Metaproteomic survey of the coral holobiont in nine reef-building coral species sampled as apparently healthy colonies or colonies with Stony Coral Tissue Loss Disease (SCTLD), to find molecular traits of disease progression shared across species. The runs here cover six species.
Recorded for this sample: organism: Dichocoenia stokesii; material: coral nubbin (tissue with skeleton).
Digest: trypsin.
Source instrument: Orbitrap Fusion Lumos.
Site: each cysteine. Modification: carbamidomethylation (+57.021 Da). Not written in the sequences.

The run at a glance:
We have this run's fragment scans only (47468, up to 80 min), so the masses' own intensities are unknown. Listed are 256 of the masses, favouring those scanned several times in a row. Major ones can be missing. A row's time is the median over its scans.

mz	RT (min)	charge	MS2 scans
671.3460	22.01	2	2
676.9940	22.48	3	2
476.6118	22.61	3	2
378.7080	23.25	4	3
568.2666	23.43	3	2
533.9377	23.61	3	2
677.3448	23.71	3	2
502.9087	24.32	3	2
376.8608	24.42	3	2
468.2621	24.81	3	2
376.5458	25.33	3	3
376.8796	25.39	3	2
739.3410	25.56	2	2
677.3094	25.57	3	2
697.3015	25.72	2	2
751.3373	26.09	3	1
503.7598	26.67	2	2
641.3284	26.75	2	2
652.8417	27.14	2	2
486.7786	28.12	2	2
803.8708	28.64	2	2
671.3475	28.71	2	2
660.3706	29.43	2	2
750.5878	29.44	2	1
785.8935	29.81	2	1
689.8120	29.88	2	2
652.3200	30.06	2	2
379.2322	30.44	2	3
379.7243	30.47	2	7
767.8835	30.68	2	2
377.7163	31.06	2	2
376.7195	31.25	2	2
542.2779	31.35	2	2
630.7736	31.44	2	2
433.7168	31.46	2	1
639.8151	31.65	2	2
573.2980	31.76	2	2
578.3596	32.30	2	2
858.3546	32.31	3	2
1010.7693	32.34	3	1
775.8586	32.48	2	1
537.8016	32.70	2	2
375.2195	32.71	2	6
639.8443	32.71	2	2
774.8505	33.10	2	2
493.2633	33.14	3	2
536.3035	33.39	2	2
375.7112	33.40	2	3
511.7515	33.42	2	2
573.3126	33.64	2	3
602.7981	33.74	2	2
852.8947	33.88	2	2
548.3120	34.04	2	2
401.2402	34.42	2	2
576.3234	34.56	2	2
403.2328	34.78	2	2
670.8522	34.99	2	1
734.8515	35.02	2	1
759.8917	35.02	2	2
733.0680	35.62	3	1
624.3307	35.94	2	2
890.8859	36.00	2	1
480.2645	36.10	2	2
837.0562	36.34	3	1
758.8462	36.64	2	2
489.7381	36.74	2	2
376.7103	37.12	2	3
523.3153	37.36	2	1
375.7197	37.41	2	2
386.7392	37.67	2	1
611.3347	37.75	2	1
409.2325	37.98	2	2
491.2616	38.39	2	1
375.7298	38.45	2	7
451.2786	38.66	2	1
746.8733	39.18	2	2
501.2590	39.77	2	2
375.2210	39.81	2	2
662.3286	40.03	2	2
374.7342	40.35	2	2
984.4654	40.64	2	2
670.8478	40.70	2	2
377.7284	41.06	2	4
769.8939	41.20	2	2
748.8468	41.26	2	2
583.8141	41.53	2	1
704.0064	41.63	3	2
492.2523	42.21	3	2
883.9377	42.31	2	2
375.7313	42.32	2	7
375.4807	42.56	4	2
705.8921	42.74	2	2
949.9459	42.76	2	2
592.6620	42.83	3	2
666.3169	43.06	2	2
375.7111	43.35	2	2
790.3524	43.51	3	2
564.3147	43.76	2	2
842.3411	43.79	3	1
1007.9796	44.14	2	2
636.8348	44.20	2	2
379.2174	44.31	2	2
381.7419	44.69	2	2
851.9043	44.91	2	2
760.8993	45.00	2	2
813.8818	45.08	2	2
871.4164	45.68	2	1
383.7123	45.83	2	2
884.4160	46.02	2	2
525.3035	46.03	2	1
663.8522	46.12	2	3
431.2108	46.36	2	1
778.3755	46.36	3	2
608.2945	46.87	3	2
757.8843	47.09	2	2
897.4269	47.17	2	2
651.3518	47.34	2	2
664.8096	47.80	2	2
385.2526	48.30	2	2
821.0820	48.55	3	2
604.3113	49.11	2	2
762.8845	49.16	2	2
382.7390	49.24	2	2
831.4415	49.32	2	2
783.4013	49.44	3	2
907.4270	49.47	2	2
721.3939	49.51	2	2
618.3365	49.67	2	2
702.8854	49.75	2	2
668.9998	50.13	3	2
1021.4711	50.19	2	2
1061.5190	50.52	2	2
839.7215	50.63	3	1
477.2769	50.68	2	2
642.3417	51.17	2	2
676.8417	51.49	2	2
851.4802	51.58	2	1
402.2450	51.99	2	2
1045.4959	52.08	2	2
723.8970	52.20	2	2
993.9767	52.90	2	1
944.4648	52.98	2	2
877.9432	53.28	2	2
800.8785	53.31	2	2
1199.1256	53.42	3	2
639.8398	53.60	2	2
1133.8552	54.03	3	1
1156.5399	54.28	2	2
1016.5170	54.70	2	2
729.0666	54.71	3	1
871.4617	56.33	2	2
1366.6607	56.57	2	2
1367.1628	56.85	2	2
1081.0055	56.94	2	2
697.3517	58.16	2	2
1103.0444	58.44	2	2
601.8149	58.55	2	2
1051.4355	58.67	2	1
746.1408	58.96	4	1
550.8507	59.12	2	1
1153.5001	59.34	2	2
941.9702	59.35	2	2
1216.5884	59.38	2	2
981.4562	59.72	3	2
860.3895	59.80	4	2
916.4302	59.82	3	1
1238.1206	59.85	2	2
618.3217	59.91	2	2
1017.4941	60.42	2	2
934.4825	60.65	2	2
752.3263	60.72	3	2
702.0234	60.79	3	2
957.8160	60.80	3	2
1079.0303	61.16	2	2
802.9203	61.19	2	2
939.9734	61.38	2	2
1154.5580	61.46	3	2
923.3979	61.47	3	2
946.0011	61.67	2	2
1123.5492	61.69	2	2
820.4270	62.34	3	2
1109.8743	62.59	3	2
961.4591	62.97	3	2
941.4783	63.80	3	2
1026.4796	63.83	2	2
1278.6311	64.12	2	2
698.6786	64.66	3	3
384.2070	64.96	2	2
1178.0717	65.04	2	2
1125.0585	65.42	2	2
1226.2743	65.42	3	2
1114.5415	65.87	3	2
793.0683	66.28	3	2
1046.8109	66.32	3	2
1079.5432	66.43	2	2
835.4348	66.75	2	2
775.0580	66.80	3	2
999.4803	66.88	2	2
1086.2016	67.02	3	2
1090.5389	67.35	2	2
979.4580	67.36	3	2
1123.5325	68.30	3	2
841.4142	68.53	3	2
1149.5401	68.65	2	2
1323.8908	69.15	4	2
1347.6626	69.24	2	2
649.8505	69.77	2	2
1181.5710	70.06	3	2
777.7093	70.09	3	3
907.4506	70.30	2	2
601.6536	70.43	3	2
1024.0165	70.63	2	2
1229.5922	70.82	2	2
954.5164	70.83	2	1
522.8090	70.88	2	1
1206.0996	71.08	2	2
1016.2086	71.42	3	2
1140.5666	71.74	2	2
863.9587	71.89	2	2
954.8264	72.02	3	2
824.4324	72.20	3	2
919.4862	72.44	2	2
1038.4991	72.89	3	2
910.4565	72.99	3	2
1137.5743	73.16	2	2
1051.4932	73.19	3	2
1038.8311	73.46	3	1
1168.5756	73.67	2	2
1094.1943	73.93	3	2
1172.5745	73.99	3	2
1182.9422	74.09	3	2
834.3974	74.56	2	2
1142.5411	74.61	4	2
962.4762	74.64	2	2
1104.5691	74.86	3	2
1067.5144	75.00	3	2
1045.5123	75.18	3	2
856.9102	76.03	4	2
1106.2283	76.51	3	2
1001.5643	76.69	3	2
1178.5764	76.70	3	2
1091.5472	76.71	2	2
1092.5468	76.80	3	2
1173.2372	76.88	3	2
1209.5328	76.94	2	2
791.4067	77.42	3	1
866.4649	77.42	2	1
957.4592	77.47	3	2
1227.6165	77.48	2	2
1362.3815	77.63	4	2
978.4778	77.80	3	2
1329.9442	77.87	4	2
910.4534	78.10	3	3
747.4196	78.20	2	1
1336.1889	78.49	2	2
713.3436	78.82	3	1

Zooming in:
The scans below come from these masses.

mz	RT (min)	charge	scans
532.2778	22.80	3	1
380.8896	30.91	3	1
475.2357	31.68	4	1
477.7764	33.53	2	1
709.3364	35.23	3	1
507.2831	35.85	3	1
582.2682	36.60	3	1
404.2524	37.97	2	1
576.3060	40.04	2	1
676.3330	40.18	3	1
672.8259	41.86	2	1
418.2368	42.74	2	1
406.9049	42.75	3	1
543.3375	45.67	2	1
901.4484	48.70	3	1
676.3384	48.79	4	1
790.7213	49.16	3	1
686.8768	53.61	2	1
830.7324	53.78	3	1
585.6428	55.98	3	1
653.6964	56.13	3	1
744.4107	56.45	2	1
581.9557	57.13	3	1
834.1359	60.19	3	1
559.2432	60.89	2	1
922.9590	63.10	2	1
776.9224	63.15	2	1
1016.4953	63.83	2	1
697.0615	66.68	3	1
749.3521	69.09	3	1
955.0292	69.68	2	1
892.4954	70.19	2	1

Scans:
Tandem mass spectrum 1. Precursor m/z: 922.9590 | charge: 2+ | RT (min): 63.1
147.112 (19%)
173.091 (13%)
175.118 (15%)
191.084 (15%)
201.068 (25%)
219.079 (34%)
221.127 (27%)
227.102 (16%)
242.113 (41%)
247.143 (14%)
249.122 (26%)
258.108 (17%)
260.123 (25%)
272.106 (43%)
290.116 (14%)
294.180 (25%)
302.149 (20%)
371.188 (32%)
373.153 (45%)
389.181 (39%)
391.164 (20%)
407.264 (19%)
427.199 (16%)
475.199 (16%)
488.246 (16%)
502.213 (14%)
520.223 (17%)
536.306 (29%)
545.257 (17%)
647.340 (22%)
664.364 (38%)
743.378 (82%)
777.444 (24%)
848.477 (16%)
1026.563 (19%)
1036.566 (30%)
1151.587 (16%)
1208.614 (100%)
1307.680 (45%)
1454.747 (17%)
Best hit: M[Oxidation]AATFVGN[Deamidated]STAIQELFK
Estimated probability: 99%
Ions assigned: y1 (147.11), y2 (294.18), y3 (407.26), y4 (536.31), y5 (664.36), y6 (777.44), y7 (848.48), y9 (1036.57), y10 (1151.59), y11 (1208.61), y12 (1307.68), y13 (1454.75), b2 (219.08), b3 (290.12), b4 (391.16), y5-NH3 (647.34), b2-H2O (201.07), b3-H2O (272.11), b4-H2O (373.15), b5-H2O (520.22), a2 (191.08), internal-AT (173.09), internal-TF-CO (221.13), internal-STA-H2O (242.11), internal-FV (247.14), internal-TF (249.12), internal-QE (258.11), internal-STA (260.12)

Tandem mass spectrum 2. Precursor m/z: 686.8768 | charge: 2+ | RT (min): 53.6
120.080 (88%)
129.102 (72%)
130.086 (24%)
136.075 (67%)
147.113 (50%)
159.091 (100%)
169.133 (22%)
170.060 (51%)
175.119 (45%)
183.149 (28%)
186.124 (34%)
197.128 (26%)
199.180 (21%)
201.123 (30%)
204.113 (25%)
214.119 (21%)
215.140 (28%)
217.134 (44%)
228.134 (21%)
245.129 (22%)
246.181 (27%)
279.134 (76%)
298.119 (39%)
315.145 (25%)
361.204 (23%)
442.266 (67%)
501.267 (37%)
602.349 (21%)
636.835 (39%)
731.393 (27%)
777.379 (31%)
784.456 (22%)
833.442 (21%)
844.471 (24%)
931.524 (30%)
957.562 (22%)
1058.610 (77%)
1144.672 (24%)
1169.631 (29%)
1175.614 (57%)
Best hit: WQTLIEAAVDVK
Estimated probability: 99%
Ions assigned: y1 (147.11), y2 (246.18), y3 (361.20), y6 (602.35), y7 (731.39), y8 (844.47), y9 (957.56), y10 (1058.61), b2 (315.15), y1-H2O (129.10), y1-NH3 (130.09), y4-H2O (442.27), y11-NH3 (1169.63), b2-NH3 (298.12), W immonium (159.09)

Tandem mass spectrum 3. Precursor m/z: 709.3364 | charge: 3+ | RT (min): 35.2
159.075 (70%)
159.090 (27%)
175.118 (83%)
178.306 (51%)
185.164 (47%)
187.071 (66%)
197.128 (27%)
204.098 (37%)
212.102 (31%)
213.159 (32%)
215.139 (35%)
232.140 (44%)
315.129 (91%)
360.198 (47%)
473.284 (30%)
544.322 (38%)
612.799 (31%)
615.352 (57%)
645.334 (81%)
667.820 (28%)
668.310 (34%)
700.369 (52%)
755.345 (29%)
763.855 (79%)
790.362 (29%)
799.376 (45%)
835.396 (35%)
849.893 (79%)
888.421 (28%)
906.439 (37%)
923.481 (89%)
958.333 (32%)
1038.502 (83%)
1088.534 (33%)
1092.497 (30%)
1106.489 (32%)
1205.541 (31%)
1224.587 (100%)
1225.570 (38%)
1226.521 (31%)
Best hit: DAQITASSQWDGNHAAIQGR
Estimated probability: 99%
Ions assigned: y1 (175.12), y2 (232.14), y3 (360.20), y4 (473.28), y5 (544.32), y6 (615.35), y9 (923.48), y10 (1038.50), y11 (1224.59), y11++ (612.80), y14++ (763.86), y15++ (799.38), y16++ (849.89), y17++ (906.44), b2 (187.07), b3 (315.13), y12-H2O++ (667.82), y12-NH3++ (668.31), y14-NH3++ (755.35), y15-H2O++ (790.36), a2 (159.08), internal-IT-H2O (197.13), internal-IT (215.14), W immonium (159.09)

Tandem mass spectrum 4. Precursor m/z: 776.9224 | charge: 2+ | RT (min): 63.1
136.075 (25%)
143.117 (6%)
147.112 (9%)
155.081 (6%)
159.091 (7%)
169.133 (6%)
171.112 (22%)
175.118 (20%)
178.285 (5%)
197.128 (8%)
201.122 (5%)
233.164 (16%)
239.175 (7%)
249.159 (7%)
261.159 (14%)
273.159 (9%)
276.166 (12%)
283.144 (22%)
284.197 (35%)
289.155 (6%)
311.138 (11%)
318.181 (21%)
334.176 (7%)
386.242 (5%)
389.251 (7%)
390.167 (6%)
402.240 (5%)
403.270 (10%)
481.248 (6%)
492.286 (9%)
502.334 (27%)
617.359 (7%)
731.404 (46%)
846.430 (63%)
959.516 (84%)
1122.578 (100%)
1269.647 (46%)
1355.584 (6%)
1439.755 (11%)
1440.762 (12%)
Best hit: IGLFYLDNDLITR
Estimated probability: 99%
Ions assigned: y1 (175.12), y2 (276.17), y3 (389.25), y4 (502.33), y5 (617.36), y6 (731.40), y7 (846.43), y8 (959.52), y9 (1122.58), y10 (1269.65), y12 (1439.76), b2 (171.11), b3 (284.20), a2 (143.12), internal-LF-CO (233.16), internal-LF (261.16), internal-FY-CO (283.14), internal-FY (311.14), internal-GLF (318.18), internal-GLFY (481.25), Y immonium (136.08), y12 13C (1440.76)

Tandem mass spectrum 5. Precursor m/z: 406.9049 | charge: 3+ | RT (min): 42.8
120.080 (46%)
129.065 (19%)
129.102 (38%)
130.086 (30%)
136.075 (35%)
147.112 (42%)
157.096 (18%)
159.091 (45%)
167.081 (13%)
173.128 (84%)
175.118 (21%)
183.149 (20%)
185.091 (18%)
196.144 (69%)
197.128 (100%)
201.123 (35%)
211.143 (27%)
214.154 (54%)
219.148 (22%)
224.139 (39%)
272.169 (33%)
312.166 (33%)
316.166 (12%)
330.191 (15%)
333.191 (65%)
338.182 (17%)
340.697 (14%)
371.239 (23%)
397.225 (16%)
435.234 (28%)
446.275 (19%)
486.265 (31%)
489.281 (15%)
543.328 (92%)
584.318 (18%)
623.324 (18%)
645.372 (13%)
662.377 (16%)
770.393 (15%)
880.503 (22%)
Best hit: QLPSLHPLWK
Estimated probability: 99%
Ions assigned: y1 (147.11), y2 (333.19), y3 (446.28), y4 (543.33), y4++ (272.17), y5++ (340.70), y7 (880.50), y8++ (489.28), y1-H2O (129.10), y1-NH3 (130.09), y2-NH3 (316.17), b2-H2O (224.14), a2 (214.15), internal-SLH (338.18), internal-PLW (397.23), internal-PSLH (435.23), internal-PSLHPL (645.37), W immonium (159.09)

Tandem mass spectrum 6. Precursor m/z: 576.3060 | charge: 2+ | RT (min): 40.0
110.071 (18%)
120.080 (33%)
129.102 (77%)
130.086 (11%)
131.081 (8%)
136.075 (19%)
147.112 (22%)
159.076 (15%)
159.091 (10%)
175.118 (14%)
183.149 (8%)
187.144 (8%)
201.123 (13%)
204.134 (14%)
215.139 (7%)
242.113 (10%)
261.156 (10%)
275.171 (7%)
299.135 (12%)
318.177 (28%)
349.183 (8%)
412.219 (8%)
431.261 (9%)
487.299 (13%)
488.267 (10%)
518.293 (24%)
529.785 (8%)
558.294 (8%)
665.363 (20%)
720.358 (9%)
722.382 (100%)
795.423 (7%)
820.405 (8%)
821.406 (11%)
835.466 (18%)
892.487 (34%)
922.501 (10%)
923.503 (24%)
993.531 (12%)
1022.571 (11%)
Best hit: GTTGLGFSIGGGK
Estimated probability: 99%
Ions assigned: y1 (147.11), y2 (204.13), y3 (261.16), y4 (318.18), y5 (431.26), y6 (518.29), y7 (665.36), y8 (722.38), y9 (835.47), y10 (892.49), y11 (993.53), b2 (159.08), y1-H2O (129.10), y1-NH3 (130.09), y11-H2O++ (488.27), b3-H2O (242.11), b4-H2O (299.14), b5-H2O (412.22), a2 (131.08), internal-SI (201.12), F immonium (120.08)

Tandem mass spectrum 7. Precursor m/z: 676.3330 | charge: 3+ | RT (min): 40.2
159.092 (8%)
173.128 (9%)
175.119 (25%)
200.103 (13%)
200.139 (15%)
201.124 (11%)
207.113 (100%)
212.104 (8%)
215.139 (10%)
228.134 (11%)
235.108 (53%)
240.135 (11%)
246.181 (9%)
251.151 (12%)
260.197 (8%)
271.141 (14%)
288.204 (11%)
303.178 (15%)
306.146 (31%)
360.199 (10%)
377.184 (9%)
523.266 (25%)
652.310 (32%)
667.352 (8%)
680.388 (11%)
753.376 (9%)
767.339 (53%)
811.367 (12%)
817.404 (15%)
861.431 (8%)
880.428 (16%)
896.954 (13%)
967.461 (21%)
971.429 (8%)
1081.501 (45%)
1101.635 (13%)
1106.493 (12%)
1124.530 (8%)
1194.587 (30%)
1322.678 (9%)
Best hit: SFAAQAEKINSIDEYANR
Estimated probability: 99%
Ions assigned: y1 (175.12), y3 (360.20), y4 (523.27), y5 (652.31), y6 (767.34), y7 (880.43), y8 (967.46), y9 (1081.50), y10 (1194.59), y11 (1322.68), y15++ (861.43), y16++ (896.95), b2 (235.11), b3 (306.15), b4 (377.18), y13-NH3++ (753.38), y14-NH3++ (817.40), a2 (207.11), internal-SI-CO (173.13), internal-AQ (200.10), internal-IN-CO (200.14), internal-SI (201.12), internal-IN (228.13), internal-AAQ (271.14)

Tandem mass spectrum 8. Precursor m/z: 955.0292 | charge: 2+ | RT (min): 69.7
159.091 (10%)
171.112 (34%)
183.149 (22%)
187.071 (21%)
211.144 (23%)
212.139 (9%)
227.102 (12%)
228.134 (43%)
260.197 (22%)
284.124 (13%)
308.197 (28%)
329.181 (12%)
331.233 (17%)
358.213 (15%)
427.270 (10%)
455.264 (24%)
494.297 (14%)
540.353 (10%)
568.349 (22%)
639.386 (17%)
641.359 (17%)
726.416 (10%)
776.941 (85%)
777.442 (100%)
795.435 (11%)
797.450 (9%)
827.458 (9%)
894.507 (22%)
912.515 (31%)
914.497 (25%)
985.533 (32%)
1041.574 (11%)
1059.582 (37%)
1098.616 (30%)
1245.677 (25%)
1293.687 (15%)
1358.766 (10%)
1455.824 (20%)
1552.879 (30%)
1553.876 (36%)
Best hit: AVGEPPLFLASSVFYAIK
Estimated probability: 99%
Ions assigned: y2 (260.20), y3 (331.23), y4 (494.30), y5 (641.36), y7 (827.46), y8 (914.50), y9 (985.53), y10 (1098.62), y11 (1245.68), y12 (1358.77), y13 (1455.82), y14 (1552.88), y14++ (776.94), b2 (171.11), b3 (228.13), internal-PL-CO (183.15), internal-GE (187.07), internal-PL (211.14), internal-EP (227.10), internal-GEP (284.12), internal-PPL (308.20), internal-PLF (358.21), internal-PPLF (455.26), internal-PPLFL (568.35), internal-PPLFLA (639.39), y14++ 13C (777.44), y14 13C (1553.88)

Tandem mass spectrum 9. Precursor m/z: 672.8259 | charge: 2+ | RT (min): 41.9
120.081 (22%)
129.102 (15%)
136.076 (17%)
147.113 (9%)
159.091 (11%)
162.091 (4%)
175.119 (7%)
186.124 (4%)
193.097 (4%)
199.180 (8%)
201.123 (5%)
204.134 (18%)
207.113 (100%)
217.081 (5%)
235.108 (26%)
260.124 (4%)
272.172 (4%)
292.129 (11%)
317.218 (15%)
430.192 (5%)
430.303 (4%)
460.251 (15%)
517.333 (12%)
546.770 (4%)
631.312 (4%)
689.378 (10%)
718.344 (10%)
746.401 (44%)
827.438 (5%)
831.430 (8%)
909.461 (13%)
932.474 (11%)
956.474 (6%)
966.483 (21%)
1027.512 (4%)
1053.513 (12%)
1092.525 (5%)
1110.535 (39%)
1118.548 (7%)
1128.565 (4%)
Best hit: SFGSGYGGN[Deamidated]SLLGK
Estimated probability: 85%
Competing matches: SFGSGYGGN[Deamidated]SILGK, probability 10%
The I/L forms fit the peaks equally well.
Ions assigned for the first candidate: y1 (147.11), y2 (204.13), y3 (317.22), y4 (430.30), y5 (517.33), y7 (689.38), y8 (746.40), y9 (909.46), y10 (966.48), y11 (1053.51), y12 (1110.54), b2 (235.11), b3 (292.13), y1-H2O (129.10), y2-H2O (186.12), y12-H2O (1092.53), y12-H2O++ (546.77), a2 (207.11), internal-SL (201.12), F immonium (120.08), Y immonium (136.08)

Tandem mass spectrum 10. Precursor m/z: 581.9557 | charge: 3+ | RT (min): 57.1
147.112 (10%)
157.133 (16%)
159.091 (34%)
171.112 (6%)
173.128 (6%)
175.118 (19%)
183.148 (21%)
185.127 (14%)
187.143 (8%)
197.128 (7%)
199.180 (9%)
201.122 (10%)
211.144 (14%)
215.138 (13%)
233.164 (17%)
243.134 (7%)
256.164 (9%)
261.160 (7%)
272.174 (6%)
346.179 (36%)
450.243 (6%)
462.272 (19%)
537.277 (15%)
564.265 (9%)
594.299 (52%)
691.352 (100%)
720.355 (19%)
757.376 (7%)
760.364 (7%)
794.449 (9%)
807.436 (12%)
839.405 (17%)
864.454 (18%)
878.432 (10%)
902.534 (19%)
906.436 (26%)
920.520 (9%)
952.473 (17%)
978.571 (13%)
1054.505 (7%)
Best hit: KYDLEAWFPGSGAFR
Estimated probability: 99%
Ions assigned: y1 (175.12), y4 (450.24), y5 (537.28), y6 (594.30), y7 (691.35), y7++ (346.18), b6 (720.36), b7 (906.44), internal-LE-CO (215.14), internal-LE (243.13), W immonium (159.09)

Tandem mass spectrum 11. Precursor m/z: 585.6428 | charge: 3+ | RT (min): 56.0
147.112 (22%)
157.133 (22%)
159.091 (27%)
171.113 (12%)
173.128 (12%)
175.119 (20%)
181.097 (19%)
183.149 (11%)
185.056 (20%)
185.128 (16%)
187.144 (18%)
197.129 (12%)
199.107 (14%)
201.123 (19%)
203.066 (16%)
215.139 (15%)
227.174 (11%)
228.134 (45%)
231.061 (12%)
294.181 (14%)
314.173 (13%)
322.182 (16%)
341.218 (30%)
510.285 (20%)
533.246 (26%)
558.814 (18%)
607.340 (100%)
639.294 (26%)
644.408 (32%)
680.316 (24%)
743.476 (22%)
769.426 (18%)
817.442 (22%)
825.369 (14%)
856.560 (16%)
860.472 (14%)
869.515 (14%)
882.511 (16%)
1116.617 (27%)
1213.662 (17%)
Best hit: DDPTLPPHLTAFVGFK
Estimated probability: 99%
Ions assigned: y1 (147.11), y2 (294.18), y7 (769.43), y8 (882.51), y9++ (510.29), y10 (1116.62), y10++ (558.81), y11 (1213.66), y11++ (607.34), b2 (231.06), b6 (639.29), a2 (203.07)

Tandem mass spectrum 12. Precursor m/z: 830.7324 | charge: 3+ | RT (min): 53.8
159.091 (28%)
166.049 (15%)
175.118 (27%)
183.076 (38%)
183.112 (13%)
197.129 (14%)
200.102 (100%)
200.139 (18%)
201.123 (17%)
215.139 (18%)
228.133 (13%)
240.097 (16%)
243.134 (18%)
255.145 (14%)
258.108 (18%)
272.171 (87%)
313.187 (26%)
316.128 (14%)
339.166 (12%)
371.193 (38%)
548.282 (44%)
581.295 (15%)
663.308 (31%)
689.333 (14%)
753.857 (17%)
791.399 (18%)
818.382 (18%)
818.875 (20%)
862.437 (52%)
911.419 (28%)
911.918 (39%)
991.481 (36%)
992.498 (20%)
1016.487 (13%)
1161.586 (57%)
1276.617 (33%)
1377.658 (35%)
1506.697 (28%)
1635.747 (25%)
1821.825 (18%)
Best hit: unidentified

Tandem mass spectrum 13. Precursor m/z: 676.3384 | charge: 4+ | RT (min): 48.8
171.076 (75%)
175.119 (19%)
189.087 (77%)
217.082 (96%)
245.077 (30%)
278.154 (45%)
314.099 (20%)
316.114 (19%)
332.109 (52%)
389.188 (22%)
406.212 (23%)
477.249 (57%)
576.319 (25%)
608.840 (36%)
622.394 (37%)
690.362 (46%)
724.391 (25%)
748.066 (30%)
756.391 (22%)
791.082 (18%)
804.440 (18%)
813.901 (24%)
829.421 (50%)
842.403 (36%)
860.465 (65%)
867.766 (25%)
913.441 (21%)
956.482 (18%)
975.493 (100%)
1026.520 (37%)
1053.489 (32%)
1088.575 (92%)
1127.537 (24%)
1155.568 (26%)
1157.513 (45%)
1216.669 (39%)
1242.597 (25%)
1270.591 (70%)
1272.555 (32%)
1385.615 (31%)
Best hit: TDDEAVQREEEAIKLDGLNVAQMK
Estimated probability: 99%
Ions assigned: y2 (278.15), y3 (406.21), y4 (477.25), y5 (576.32), y6 (690.36), y8 (860.47), y9 (975.49), y10 (1088.58), y11 (1216.67), y11++ (608.84), y19+++ (724.39), y20+++ (748.07), y21+++ (791.08), y22+++ (829.42), y23+++ (867.77), b2 (217.08), b3 (332.11), y3-NH3 (389.19), b3-H2O (314.10), a2 (189.09), internal-DE (245.08), internal-DEA (316.11)

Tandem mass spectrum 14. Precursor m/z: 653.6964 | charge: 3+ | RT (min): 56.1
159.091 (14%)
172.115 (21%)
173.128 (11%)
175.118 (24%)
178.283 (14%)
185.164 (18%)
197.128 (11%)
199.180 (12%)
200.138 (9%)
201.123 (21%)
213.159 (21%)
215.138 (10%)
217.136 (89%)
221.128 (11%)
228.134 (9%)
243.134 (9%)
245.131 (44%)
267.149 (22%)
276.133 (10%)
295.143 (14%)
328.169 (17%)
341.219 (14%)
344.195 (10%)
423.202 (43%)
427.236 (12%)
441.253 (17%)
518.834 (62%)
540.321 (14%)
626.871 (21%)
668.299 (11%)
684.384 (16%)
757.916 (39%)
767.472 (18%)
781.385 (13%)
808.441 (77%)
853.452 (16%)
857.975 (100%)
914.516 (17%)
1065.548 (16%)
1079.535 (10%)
Best hit: MLVTFDTDLRPLPVSVR
Estimated probability: 99%
Ions assigned: y1 (175.12), y7 (767.47), y9++ (518.83), y11++ (626.87), y12++ (684.38), y13++ (757.92), y14++ (808.44), y15++ (857.98), y16++ (914.52), b2 (245.13), b4-H2O (427.24), a2 (217.14), internal-VT-CO (173.13), internal-LV-CO (185.16), internal-PV (197.13), internal-VT (201.12), internal-LV (213.16)

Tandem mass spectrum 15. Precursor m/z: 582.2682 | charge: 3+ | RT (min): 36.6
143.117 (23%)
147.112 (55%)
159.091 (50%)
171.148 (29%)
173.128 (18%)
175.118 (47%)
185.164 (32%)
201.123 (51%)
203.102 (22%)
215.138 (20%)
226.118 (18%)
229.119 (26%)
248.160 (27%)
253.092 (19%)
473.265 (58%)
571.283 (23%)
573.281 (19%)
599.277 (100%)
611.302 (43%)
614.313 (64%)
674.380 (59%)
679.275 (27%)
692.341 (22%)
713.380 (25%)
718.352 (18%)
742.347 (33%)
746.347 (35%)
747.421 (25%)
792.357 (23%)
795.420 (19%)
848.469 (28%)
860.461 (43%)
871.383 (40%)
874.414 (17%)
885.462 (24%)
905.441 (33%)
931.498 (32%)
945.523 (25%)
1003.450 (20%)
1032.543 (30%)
Best hit: unassigned

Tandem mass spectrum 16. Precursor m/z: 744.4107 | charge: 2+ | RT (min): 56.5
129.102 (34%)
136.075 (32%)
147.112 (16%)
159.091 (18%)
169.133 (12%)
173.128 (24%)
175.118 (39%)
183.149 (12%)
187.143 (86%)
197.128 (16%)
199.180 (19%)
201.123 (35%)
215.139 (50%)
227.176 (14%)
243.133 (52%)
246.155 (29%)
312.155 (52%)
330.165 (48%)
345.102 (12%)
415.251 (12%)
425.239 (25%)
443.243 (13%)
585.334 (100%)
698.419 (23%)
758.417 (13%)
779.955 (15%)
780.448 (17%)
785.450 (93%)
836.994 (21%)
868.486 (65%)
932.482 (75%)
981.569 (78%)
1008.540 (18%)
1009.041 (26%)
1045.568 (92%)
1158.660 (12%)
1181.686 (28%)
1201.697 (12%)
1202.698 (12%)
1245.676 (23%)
Best hit: IESILM[Oxidation]SLPLEAR
Estimated probability: 99%
Ions assigned: y1 (175.12), y2 (246.16), y5 (585.33), y6 (698.42), y7 (785.45), y8 (932.48), y9 (1045.57), y10 (1158.66), y11 (1245.68), b2 (243.13), b3 (330.17), y8-CH4SO (868.49), y9-CH4SO (981.57), y11-CH4SO (1181.69), b3-H2O (312.16), b4-H2O (425.24), a2 (215.14), internal-SI-CO (173.13), internal-IL-CO (199.18), internal-SI (201.12), internal-IL (227.18)

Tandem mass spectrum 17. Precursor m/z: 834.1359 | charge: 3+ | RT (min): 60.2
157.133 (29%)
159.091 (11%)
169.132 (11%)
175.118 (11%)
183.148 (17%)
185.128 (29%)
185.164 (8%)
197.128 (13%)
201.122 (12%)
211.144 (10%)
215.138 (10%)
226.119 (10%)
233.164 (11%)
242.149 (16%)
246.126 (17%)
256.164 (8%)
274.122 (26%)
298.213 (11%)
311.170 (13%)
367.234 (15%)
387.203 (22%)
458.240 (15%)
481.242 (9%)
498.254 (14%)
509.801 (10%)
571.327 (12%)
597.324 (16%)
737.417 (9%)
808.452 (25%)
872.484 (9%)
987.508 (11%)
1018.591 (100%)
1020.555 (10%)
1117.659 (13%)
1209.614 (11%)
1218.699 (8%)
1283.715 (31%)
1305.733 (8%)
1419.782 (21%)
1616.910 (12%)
Best hit: AIICIISNPVNSTVPIASEVFKK
Estimated probability: 99%
Ions assigned: y6 (737.42), y7 (808.45), y9 (1018.59), y9++ (509.80), y10 (1117.66), y11 (1218.70), y12 (1305.73), y13 (1419.78), b2 (185.13), b3 (298.21), b4 (458.24), b5 (571.33), a2 (157.13), internal-PV-CO (169.13), internal-PI-CO (183.15), internal-PV (197.13), internal-IS (201.12), internal-PI (211.14), internal-IC-CO (246.13), internal-IC (274.12), internal-NPV (311.17), internal-IIC (387.20), internal-PIASE (498.25), internal-PIASEV (597.32)

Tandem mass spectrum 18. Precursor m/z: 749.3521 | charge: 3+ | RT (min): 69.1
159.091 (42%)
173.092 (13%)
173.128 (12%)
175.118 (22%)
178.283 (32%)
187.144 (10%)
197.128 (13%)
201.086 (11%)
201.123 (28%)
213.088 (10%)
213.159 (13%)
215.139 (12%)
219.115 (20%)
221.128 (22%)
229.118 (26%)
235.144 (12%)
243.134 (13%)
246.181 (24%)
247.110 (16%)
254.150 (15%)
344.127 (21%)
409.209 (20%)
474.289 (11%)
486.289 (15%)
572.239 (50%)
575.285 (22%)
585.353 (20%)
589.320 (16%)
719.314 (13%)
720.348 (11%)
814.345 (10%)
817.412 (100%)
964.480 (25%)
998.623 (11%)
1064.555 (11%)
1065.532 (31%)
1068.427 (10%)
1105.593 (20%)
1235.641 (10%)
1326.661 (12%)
Best hit: EAFTDADNFGITFPMDLDVK
Estimated probability: 99%
Ions assigned: y2 (246.18), y4 (474.29), y5 (589.32), y7 (817.41), y7++ (409.21), y8 (964.48), y9 (1065.53), y11 (1235.64), b2 (201.09), b10 (1068.43), a2 (173.09), internal-PMD (344.13), internal-PMDLD (572.24)

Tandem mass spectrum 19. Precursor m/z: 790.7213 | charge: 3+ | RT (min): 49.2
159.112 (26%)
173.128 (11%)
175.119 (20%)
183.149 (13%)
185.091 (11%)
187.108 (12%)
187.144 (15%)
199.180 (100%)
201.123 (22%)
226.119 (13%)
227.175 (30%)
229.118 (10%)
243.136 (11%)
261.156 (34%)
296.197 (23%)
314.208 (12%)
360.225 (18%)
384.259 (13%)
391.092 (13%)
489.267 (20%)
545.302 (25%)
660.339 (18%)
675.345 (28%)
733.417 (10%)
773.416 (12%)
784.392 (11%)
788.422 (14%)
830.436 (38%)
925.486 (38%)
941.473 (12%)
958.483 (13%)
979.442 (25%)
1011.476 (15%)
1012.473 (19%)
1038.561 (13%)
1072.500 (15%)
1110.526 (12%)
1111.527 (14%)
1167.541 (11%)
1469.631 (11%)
Best hit: IISVCDDGEQNTIHLWEVNK
Estimated probability: 99%
Ions assigned: y2 (261.16), y3 (360.23), y4 (489.27), y5 (675.35), y6 (788.42), y7 (925.49), y8 (1038.56), y13++ (784.39), y16++ (979.44), y18++ (1072.50), b2 (227.18), b3 (314.21), b3-H2O (296.20), a2 (199.18), internal-SV-CO (159.11), internal-IS-CO (173.13), internal-SV (187.11), internal-IS (201.12), internal-EV (229.12), internal-CDD (391.09)

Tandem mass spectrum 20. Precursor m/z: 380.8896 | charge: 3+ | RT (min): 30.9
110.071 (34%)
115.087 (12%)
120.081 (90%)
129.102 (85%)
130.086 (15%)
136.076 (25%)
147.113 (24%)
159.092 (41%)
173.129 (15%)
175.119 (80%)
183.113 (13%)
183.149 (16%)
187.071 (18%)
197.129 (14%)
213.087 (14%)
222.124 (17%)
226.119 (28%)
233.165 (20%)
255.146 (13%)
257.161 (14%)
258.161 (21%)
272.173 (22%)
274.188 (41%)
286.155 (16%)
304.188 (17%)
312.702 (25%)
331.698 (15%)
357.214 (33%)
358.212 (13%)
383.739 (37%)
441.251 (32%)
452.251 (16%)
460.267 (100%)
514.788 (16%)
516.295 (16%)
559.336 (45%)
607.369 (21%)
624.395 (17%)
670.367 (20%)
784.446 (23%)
Best hit: LKDPQVWVR
Estimated probability: 99%
Ions assigned: y1 (175.12), y2 (274.19), y3 (460.27), y4 (559.34), y6 (784.45), b3 (357.21), y2-NH3 (257.16), y3-NH3++ (222.12), y5-NH3 (670.37), W immonium (159.09)

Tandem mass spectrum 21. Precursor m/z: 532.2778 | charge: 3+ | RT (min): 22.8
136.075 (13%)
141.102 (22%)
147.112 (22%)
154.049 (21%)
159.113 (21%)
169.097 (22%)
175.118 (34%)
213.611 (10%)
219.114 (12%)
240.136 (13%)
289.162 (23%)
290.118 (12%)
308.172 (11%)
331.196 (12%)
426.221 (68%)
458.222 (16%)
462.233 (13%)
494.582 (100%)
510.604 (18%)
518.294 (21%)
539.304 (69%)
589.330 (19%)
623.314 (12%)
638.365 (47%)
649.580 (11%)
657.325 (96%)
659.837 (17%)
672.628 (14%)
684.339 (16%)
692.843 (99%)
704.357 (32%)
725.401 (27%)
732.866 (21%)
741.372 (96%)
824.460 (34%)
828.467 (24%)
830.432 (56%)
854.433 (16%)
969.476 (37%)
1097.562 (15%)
Best hit: IPASEKDESVLHNR
Estimated probability: 99%
Ions assigned: y1 (175.12), y2 (289.16), y3 (426.22), y3++ (213.61), y4 (539.30), y5 (638.37), y6 (725.40), y7 (854.43), y8 (969.48), y9 (1097.56), y11++ (657.33), y12++ (692.84), y12+++ (462.23), y13+++ (494.58), b7 (741.37), y12-NH3++ (684.34), y13-NH3++ (732.87), internal-PA-CO (141.10), internal-PA (169.10)

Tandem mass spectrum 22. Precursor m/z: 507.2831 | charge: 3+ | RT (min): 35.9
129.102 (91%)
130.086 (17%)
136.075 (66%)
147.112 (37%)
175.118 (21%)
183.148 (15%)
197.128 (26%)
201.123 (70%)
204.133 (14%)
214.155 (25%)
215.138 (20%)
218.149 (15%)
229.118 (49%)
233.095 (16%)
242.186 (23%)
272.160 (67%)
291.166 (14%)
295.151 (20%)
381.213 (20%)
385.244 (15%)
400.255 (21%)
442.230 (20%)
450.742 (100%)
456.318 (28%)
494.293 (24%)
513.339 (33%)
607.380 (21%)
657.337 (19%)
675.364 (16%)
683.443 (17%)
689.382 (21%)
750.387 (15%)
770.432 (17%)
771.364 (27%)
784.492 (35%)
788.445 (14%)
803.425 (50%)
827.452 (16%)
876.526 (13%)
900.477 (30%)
Best hit: GVVHTQAGYLLYAK
Estimated probability: 95%
Ions assigned: y1 (147.11), y2 (218.15), y3 (381.21), y4 (494.29), y5 (607.38), y6 (770.43), y7 (827.45), b8 (750.39), y1-NH3 (130.09), y2-NH3 (201.12), b7-H2O (675.36), a2 (129.10), Y immonium (136.08)

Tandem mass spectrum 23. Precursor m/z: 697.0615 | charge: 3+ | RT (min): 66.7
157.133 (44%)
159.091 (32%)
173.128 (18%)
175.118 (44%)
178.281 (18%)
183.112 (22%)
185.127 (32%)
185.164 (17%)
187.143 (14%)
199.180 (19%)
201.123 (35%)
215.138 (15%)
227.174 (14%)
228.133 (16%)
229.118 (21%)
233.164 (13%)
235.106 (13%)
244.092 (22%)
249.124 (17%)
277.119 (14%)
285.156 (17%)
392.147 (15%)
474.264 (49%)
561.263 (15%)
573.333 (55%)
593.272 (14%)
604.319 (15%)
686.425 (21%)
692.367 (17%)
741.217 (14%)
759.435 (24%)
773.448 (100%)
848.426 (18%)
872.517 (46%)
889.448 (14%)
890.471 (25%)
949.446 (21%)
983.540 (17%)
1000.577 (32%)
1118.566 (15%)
Best hit: ALSSGYILNGLQVSIVGLER
Estimated probability: 90%
Ions assigned: y1 (175.12), y4 (474.26), y5 (573.33), y6 (686.43), y7 (773.45), y8 (872.52), y9 (1000.58), b2 (185.13), y9-NH3 (983.54), b6-H2O (561.26), a2 (157.13), internal-LS-CO (173.13), internal-LS-H2O (183.11), internal-IL-CO (199.18), internal-LS (201.12), internal-IL (227.17), internal-LN (228.13), internal-LNG (285.16)

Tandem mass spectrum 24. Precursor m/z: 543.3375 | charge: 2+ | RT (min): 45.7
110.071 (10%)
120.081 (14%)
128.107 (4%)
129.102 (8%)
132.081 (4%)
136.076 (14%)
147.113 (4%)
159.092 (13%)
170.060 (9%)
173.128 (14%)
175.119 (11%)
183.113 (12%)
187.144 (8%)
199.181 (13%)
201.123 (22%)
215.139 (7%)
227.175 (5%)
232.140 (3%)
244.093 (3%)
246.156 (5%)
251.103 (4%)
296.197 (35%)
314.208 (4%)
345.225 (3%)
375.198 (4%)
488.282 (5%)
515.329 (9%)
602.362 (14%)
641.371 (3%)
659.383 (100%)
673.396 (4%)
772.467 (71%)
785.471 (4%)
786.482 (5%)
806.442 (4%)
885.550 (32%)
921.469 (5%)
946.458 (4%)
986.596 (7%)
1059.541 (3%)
Best hit: VTIIGSGLIGR
Estimated probability: 99%
Ions assigned: y1 (175.12), y2 (232.14), y3 (345.23), y5 (515.33), y6 (602.36), y7 (659.38), y8 (772.47), y9 (885.55), y10 (986.60), b2 (201.12), b3 (314.21), y7-H2O (641.37), b2-H2O (183.11), b3-H2O (296.20), a2 (173.13), internal-TI-CO (187.14), internal-II-CO (199.18), internal-TI (215.14), internal-II (227.18)

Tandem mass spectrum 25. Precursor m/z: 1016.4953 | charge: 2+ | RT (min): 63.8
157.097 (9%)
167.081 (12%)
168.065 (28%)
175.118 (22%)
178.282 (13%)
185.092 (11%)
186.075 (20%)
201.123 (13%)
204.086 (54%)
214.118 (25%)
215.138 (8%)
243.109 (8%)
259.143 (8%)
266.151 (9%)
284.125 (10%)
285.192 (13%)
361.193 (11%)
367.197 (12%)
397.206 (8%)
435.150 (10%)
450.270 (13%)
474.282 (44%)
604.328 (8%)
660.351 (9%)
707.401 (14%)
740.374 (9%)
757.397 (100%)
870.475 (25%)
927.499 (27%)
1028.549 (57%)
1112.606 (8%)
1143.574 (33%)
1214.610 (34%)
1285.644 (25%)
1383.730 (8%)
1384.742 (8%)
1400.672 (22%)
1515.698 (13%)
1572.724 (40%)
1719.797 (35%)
Best hit: unidentified

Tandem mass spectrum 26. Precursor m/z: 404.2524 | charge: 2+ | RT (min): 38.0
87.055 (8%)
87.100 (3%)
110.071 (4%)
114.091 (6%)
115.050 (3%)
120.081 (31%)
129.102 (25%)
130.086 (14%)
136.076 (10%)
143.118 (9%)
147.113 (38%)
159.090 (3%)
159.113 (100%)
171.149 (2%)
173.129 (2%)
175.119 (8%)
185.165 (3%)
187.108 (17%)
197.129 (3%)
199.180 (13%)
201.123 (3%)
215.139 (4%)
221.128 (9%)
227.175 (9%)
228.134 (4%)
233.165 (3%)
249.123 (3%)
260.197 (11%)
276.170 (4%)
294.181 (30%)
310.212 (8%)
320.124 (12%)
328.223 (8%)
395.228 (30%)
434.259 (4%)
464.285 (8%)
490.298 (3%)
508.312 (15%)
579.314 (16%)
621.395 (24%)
Best hit: SVIITFK
Estimated probability: 99%
Ions assigned: y1 (147.11), y2 (294.18), y3 (395.23), y4 (508.31), y5 (621.40), b2 (187.11), y1-H2O (129.10), y1-NH3 (130.09), y2-H2O (276.17), y4-H2O (490.30), a2 (159.11), internal-IT-H2O (197.13), internal-II-CO (199.18), internal-IT (215.14), internal-TF-CO (221.13), internal-II (227.18), internal-TF (249.12), internal-IIT-H2O (310.21), internal-IIT (328.22), F immonium (120.08)

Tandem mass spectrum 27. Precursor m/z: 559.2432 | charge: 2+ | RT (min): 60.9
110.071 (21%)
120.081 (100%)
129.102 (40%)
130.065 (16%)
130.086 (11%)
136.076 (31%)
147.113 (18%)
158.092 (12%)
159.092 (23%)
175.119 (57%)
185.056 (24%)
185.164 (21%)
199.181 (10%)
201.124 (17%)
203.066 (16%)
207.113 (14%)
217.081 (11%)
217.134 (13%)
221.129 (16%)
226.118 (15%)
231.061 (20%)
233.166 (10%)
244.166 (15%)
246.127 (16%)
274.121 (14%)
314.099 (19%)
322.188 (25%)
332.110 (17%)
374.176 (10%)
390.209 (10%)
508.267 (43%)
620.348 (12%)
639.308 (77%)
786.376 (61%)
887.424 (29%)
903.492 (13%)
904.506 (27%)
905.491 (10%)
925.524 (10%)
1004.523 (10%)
Best hit: DDTFMWFR
Estimated probability: 99%
Ions assigned: y1 (175.12), y2 (322.19), y3 (508.27), y4 (639.31), y5 (786.38), y6 (887.42), b2 (231.06), b3 (332.11), y1-NH3 (158.09), b3-H2O (314.10), a2 (203.07), internal-DT (217.08), F immonium (120.08), W immonium (159.09)

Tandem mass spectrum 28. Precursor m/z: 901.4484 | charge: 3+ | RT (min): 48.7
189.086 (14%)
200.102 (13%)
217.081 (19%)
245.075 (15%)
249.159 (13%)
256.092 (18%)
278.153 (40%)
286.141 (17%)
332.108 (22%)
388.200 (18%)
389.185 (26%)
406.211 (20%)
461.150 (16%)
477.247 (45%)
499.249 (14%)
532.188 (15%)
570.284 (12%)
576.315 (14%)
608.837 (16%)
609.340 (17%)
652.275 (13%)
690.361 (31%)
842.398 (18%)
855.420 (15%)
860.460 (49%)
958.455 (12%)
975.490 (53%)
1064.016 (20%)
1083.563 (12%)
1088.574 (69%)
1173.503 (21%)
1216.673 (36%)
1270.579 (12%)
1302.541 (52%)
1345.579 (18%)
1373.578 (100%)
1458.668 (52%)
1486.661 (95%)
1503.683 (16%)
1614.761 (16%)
Same neutral mass as scan 13, at another charge and at about the same time. Shared peaks include that scan's y4, y5, y6, y8, y9, y10, y11 and y11++.
Best hit: TDDEAVQREEEAIKLDGLNVAQMK
Estimated probability: 99%
Ions assigned: y2 (278.15), y3 (406.21), y4 (477.25), y5 (576.32), y6 (690.36), y8 (860.46), y9 (975.49), y10 (1088.57), y11 (1216.67), y11++ (608.84), b2 (217.08), b3 (332.11), b4 (461.15), b5 (532.19), b10 (1173.50), b11 (1302.54), b12 (1373.58), b13 (1486.66), b14 (1614.76), b19++ (1064.02), y3-H2O (388.20), y3-NH3 (389.19), y9-NH3 (958.46), b15-H2O++ (855.42), a2 (189.09), a12 (1345.58), a13 (1458.67), internal-AQ (200.10), internal-DE (245.08), internal-LDG (286.14), y11++ 13C (609.34)

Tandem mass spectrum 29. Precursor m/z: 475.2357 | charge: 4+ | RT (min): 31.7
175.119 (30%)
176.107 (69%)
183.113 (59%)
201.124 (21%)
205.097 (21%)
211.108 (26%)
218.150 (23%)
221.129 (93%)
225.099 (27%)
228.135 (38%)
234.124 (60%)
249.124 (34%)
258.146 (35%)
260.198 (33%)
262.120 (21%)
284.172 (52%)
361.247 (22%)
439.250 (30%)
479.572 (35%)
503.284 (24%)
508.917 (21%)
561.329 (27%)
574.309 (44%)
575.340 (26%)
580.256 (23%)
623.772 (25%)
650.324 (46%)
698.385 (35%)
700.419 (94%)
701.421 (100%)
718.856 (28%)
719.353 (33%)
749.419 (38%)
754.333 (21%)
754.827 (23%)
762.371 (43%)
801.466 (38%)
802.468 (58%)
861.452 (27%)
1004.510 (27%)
Best hit: LNFSHGTHE[Methyl]YHAETIK
Estimated probability: 90%
Ions assigned: y2 (260.20), y3 (361.25), y5 (561.33), y6 (698.39), y7 (861.45), y8 (1004.51), y11++ (650.32), y12++ (718.86), y12+++ (479.57), y13++ (762.37), b2 (228.14), b2-NH3 (211.11), y12++ 13C (719.35)

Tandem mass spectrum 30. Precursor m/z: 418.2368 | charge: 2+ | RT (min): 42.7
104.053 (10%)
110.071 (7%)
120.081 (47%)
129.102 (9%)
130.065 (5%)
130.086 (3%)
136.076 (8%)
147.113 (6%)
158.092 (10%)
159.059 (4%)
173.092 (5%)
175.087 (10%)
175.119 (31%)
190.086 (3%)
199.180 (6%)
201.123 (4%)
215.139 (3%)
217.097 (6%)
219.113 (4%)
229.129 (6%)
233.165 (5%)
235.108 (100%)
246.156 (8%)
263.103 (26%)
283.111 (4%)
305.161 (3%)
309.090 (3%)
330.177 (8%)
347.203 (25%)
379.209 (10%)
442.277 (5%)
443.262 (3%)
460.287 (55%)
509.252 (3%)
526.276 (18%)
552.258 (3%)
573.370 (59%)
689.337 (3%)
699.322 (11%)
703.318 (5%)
Best hit: DFLLTAR
Estimated probability: 90%
Ions assigned: y1 (175.12), y2 (246.16), y3 (347.20), y4 (460.29), y5 (573.37), b2 (263.10), y1-NH3 (158.09), y2-NH3 (229.13), y3-NH3 (330.18), y4-H2O (442.28), y4-NH3 (443.26), a2 (235.11), internal-TA (173.09), internal-LT (215.14), F immonium (120.08)

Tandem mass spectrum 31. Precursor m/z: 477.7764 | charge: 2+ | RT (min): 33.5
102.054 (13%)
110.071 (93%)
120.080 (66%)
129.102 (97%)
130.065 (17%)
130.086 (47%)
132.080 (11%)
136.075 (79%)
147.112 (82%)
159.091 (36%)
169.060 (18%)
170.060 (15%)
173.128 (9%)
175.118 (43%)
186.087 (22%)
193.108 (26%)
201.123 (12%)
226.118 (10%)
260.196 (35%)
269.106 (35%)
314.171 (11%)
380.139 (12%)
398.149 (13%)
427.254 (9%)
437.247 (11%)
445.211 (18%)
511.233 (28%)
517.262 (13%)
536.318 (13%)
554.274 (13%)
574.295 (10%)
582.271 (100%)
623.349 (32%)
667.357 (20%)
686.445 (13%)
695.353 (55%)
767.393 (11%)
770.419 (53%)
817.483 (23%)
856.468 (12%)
Best hit: HMELAIIK
Estimated probability: 99%
Ions assigned: y1 (147.11), y2 (260.20), y6 (686.45), y7 (817.48), b2 (269.11), b3 (398.15), b4 (511.23), b5 (582.27), b6 (695.35), y1-H2O (129.10), y1-NH3 (130.09), b3-H2O (380.14), a5 (554.27), a6 (667.36), internal-ELA (314.17), internal-ELAI (427.25), internal-MELA (445.21), E immonium (102.05), H immonium (110.07)

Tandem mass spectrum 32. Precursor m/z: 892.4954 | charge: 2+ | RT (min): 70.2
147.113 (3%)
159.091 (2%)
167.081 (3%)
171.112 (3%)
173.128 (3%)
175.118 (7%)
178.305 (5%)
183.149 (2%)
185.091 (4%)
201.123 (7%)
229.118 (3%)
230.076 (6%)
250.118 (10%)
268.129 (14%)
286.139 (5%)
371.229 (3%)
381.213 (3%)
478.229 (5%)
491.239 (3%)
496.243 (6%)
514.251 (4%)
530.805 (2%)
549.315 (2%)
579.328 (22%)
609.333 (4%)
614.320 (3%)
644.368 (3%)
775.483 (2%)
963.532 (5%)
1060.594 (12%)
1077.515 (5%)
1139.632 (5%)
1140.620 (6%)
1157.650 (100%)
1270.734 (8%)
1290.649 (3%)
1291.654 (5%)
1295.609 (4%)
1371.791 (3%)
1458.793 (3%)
Best hit: DLPSTLPPGMLIGAVFR
Estimated probability: 99%
Ions assigned: y1 (175.12), y5 (549.32), y7 (775.48), y10 (1060.59), y10++ (530.81), y11 (1157.65), y11++ (579.33), y12 (1270.73), y13 (1371.79), b2 (229.12), b5 (514.25), y11-NH3 (1140.62), b5-H2O (496.24), a2 (201.12), internal-PS-H2O (167.08), internal-IG (171.11), internal-PS (185.09), internal-PST-H2O (268.13), internal-PST (286.14)

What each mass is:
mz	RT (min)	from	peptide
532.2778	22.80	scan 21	IPASEKDESVLHNR
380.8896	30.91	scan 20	LKDPQVWVR
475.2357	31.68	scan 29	LNFSHGTHE[Methyl]YHAETIK
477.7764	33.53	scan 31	HMELAIIK
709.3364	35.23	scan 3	DAQITASSQWDGNHAAIQGR
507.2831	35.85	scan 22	GVVHTQAGYLLYAK
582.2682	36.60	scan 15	unknown
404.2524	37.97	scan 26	SVIITFK
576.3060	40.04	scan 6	GTTGLGFSIGGGK
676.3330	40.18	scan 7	SFAAQAEKINSIDEYANR
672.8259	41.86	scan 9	SFGSGYGGN[Deamidated]SLLGK
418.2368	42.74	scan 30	DFLLTAR
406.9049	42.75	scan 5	QLPSLHPLWK
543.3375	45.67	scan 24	VTIIGSGLIGR
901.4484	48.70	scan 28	TDDEAVQREEEAIKLDGLNVAQMK
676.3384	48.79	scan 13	TDDEAVQREEEAIKLDGLNVAQMK
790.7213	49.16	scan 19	IISVCDDGEQNTIHLWEVNK
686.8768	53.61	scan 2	WQTLIEAAVDVK
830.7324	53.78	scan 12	unknown
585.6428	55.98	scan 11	DDPTLPPHLTAFVGFK
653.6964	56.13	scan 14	MLVTFDTDLRPLPVSVR
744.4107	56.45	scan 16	IESILM[Oxidation]SLPLEAR
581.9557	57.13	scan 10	KYDLEAWFPGSGAFR
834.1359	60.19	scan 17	AIICIISNPVNSTVPIASEVFKK
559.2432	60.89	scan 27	DDTFMWFR
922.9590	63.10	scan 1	M[Oxidation]AATFVGN[Deamidated]STAIQELFK
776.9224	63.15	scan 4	IGLFYLDNDLITR
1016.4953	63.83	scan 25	unknown
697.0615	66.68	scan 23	ALSSGYILNGLQVSIVGLER
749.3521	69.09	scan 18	EAFTDADNFGITFPMDLDVK
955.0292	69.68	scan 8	AVGEPPLFLASSVFYAIK
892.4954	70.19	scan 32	DLPSTLPPGMLIGAVFR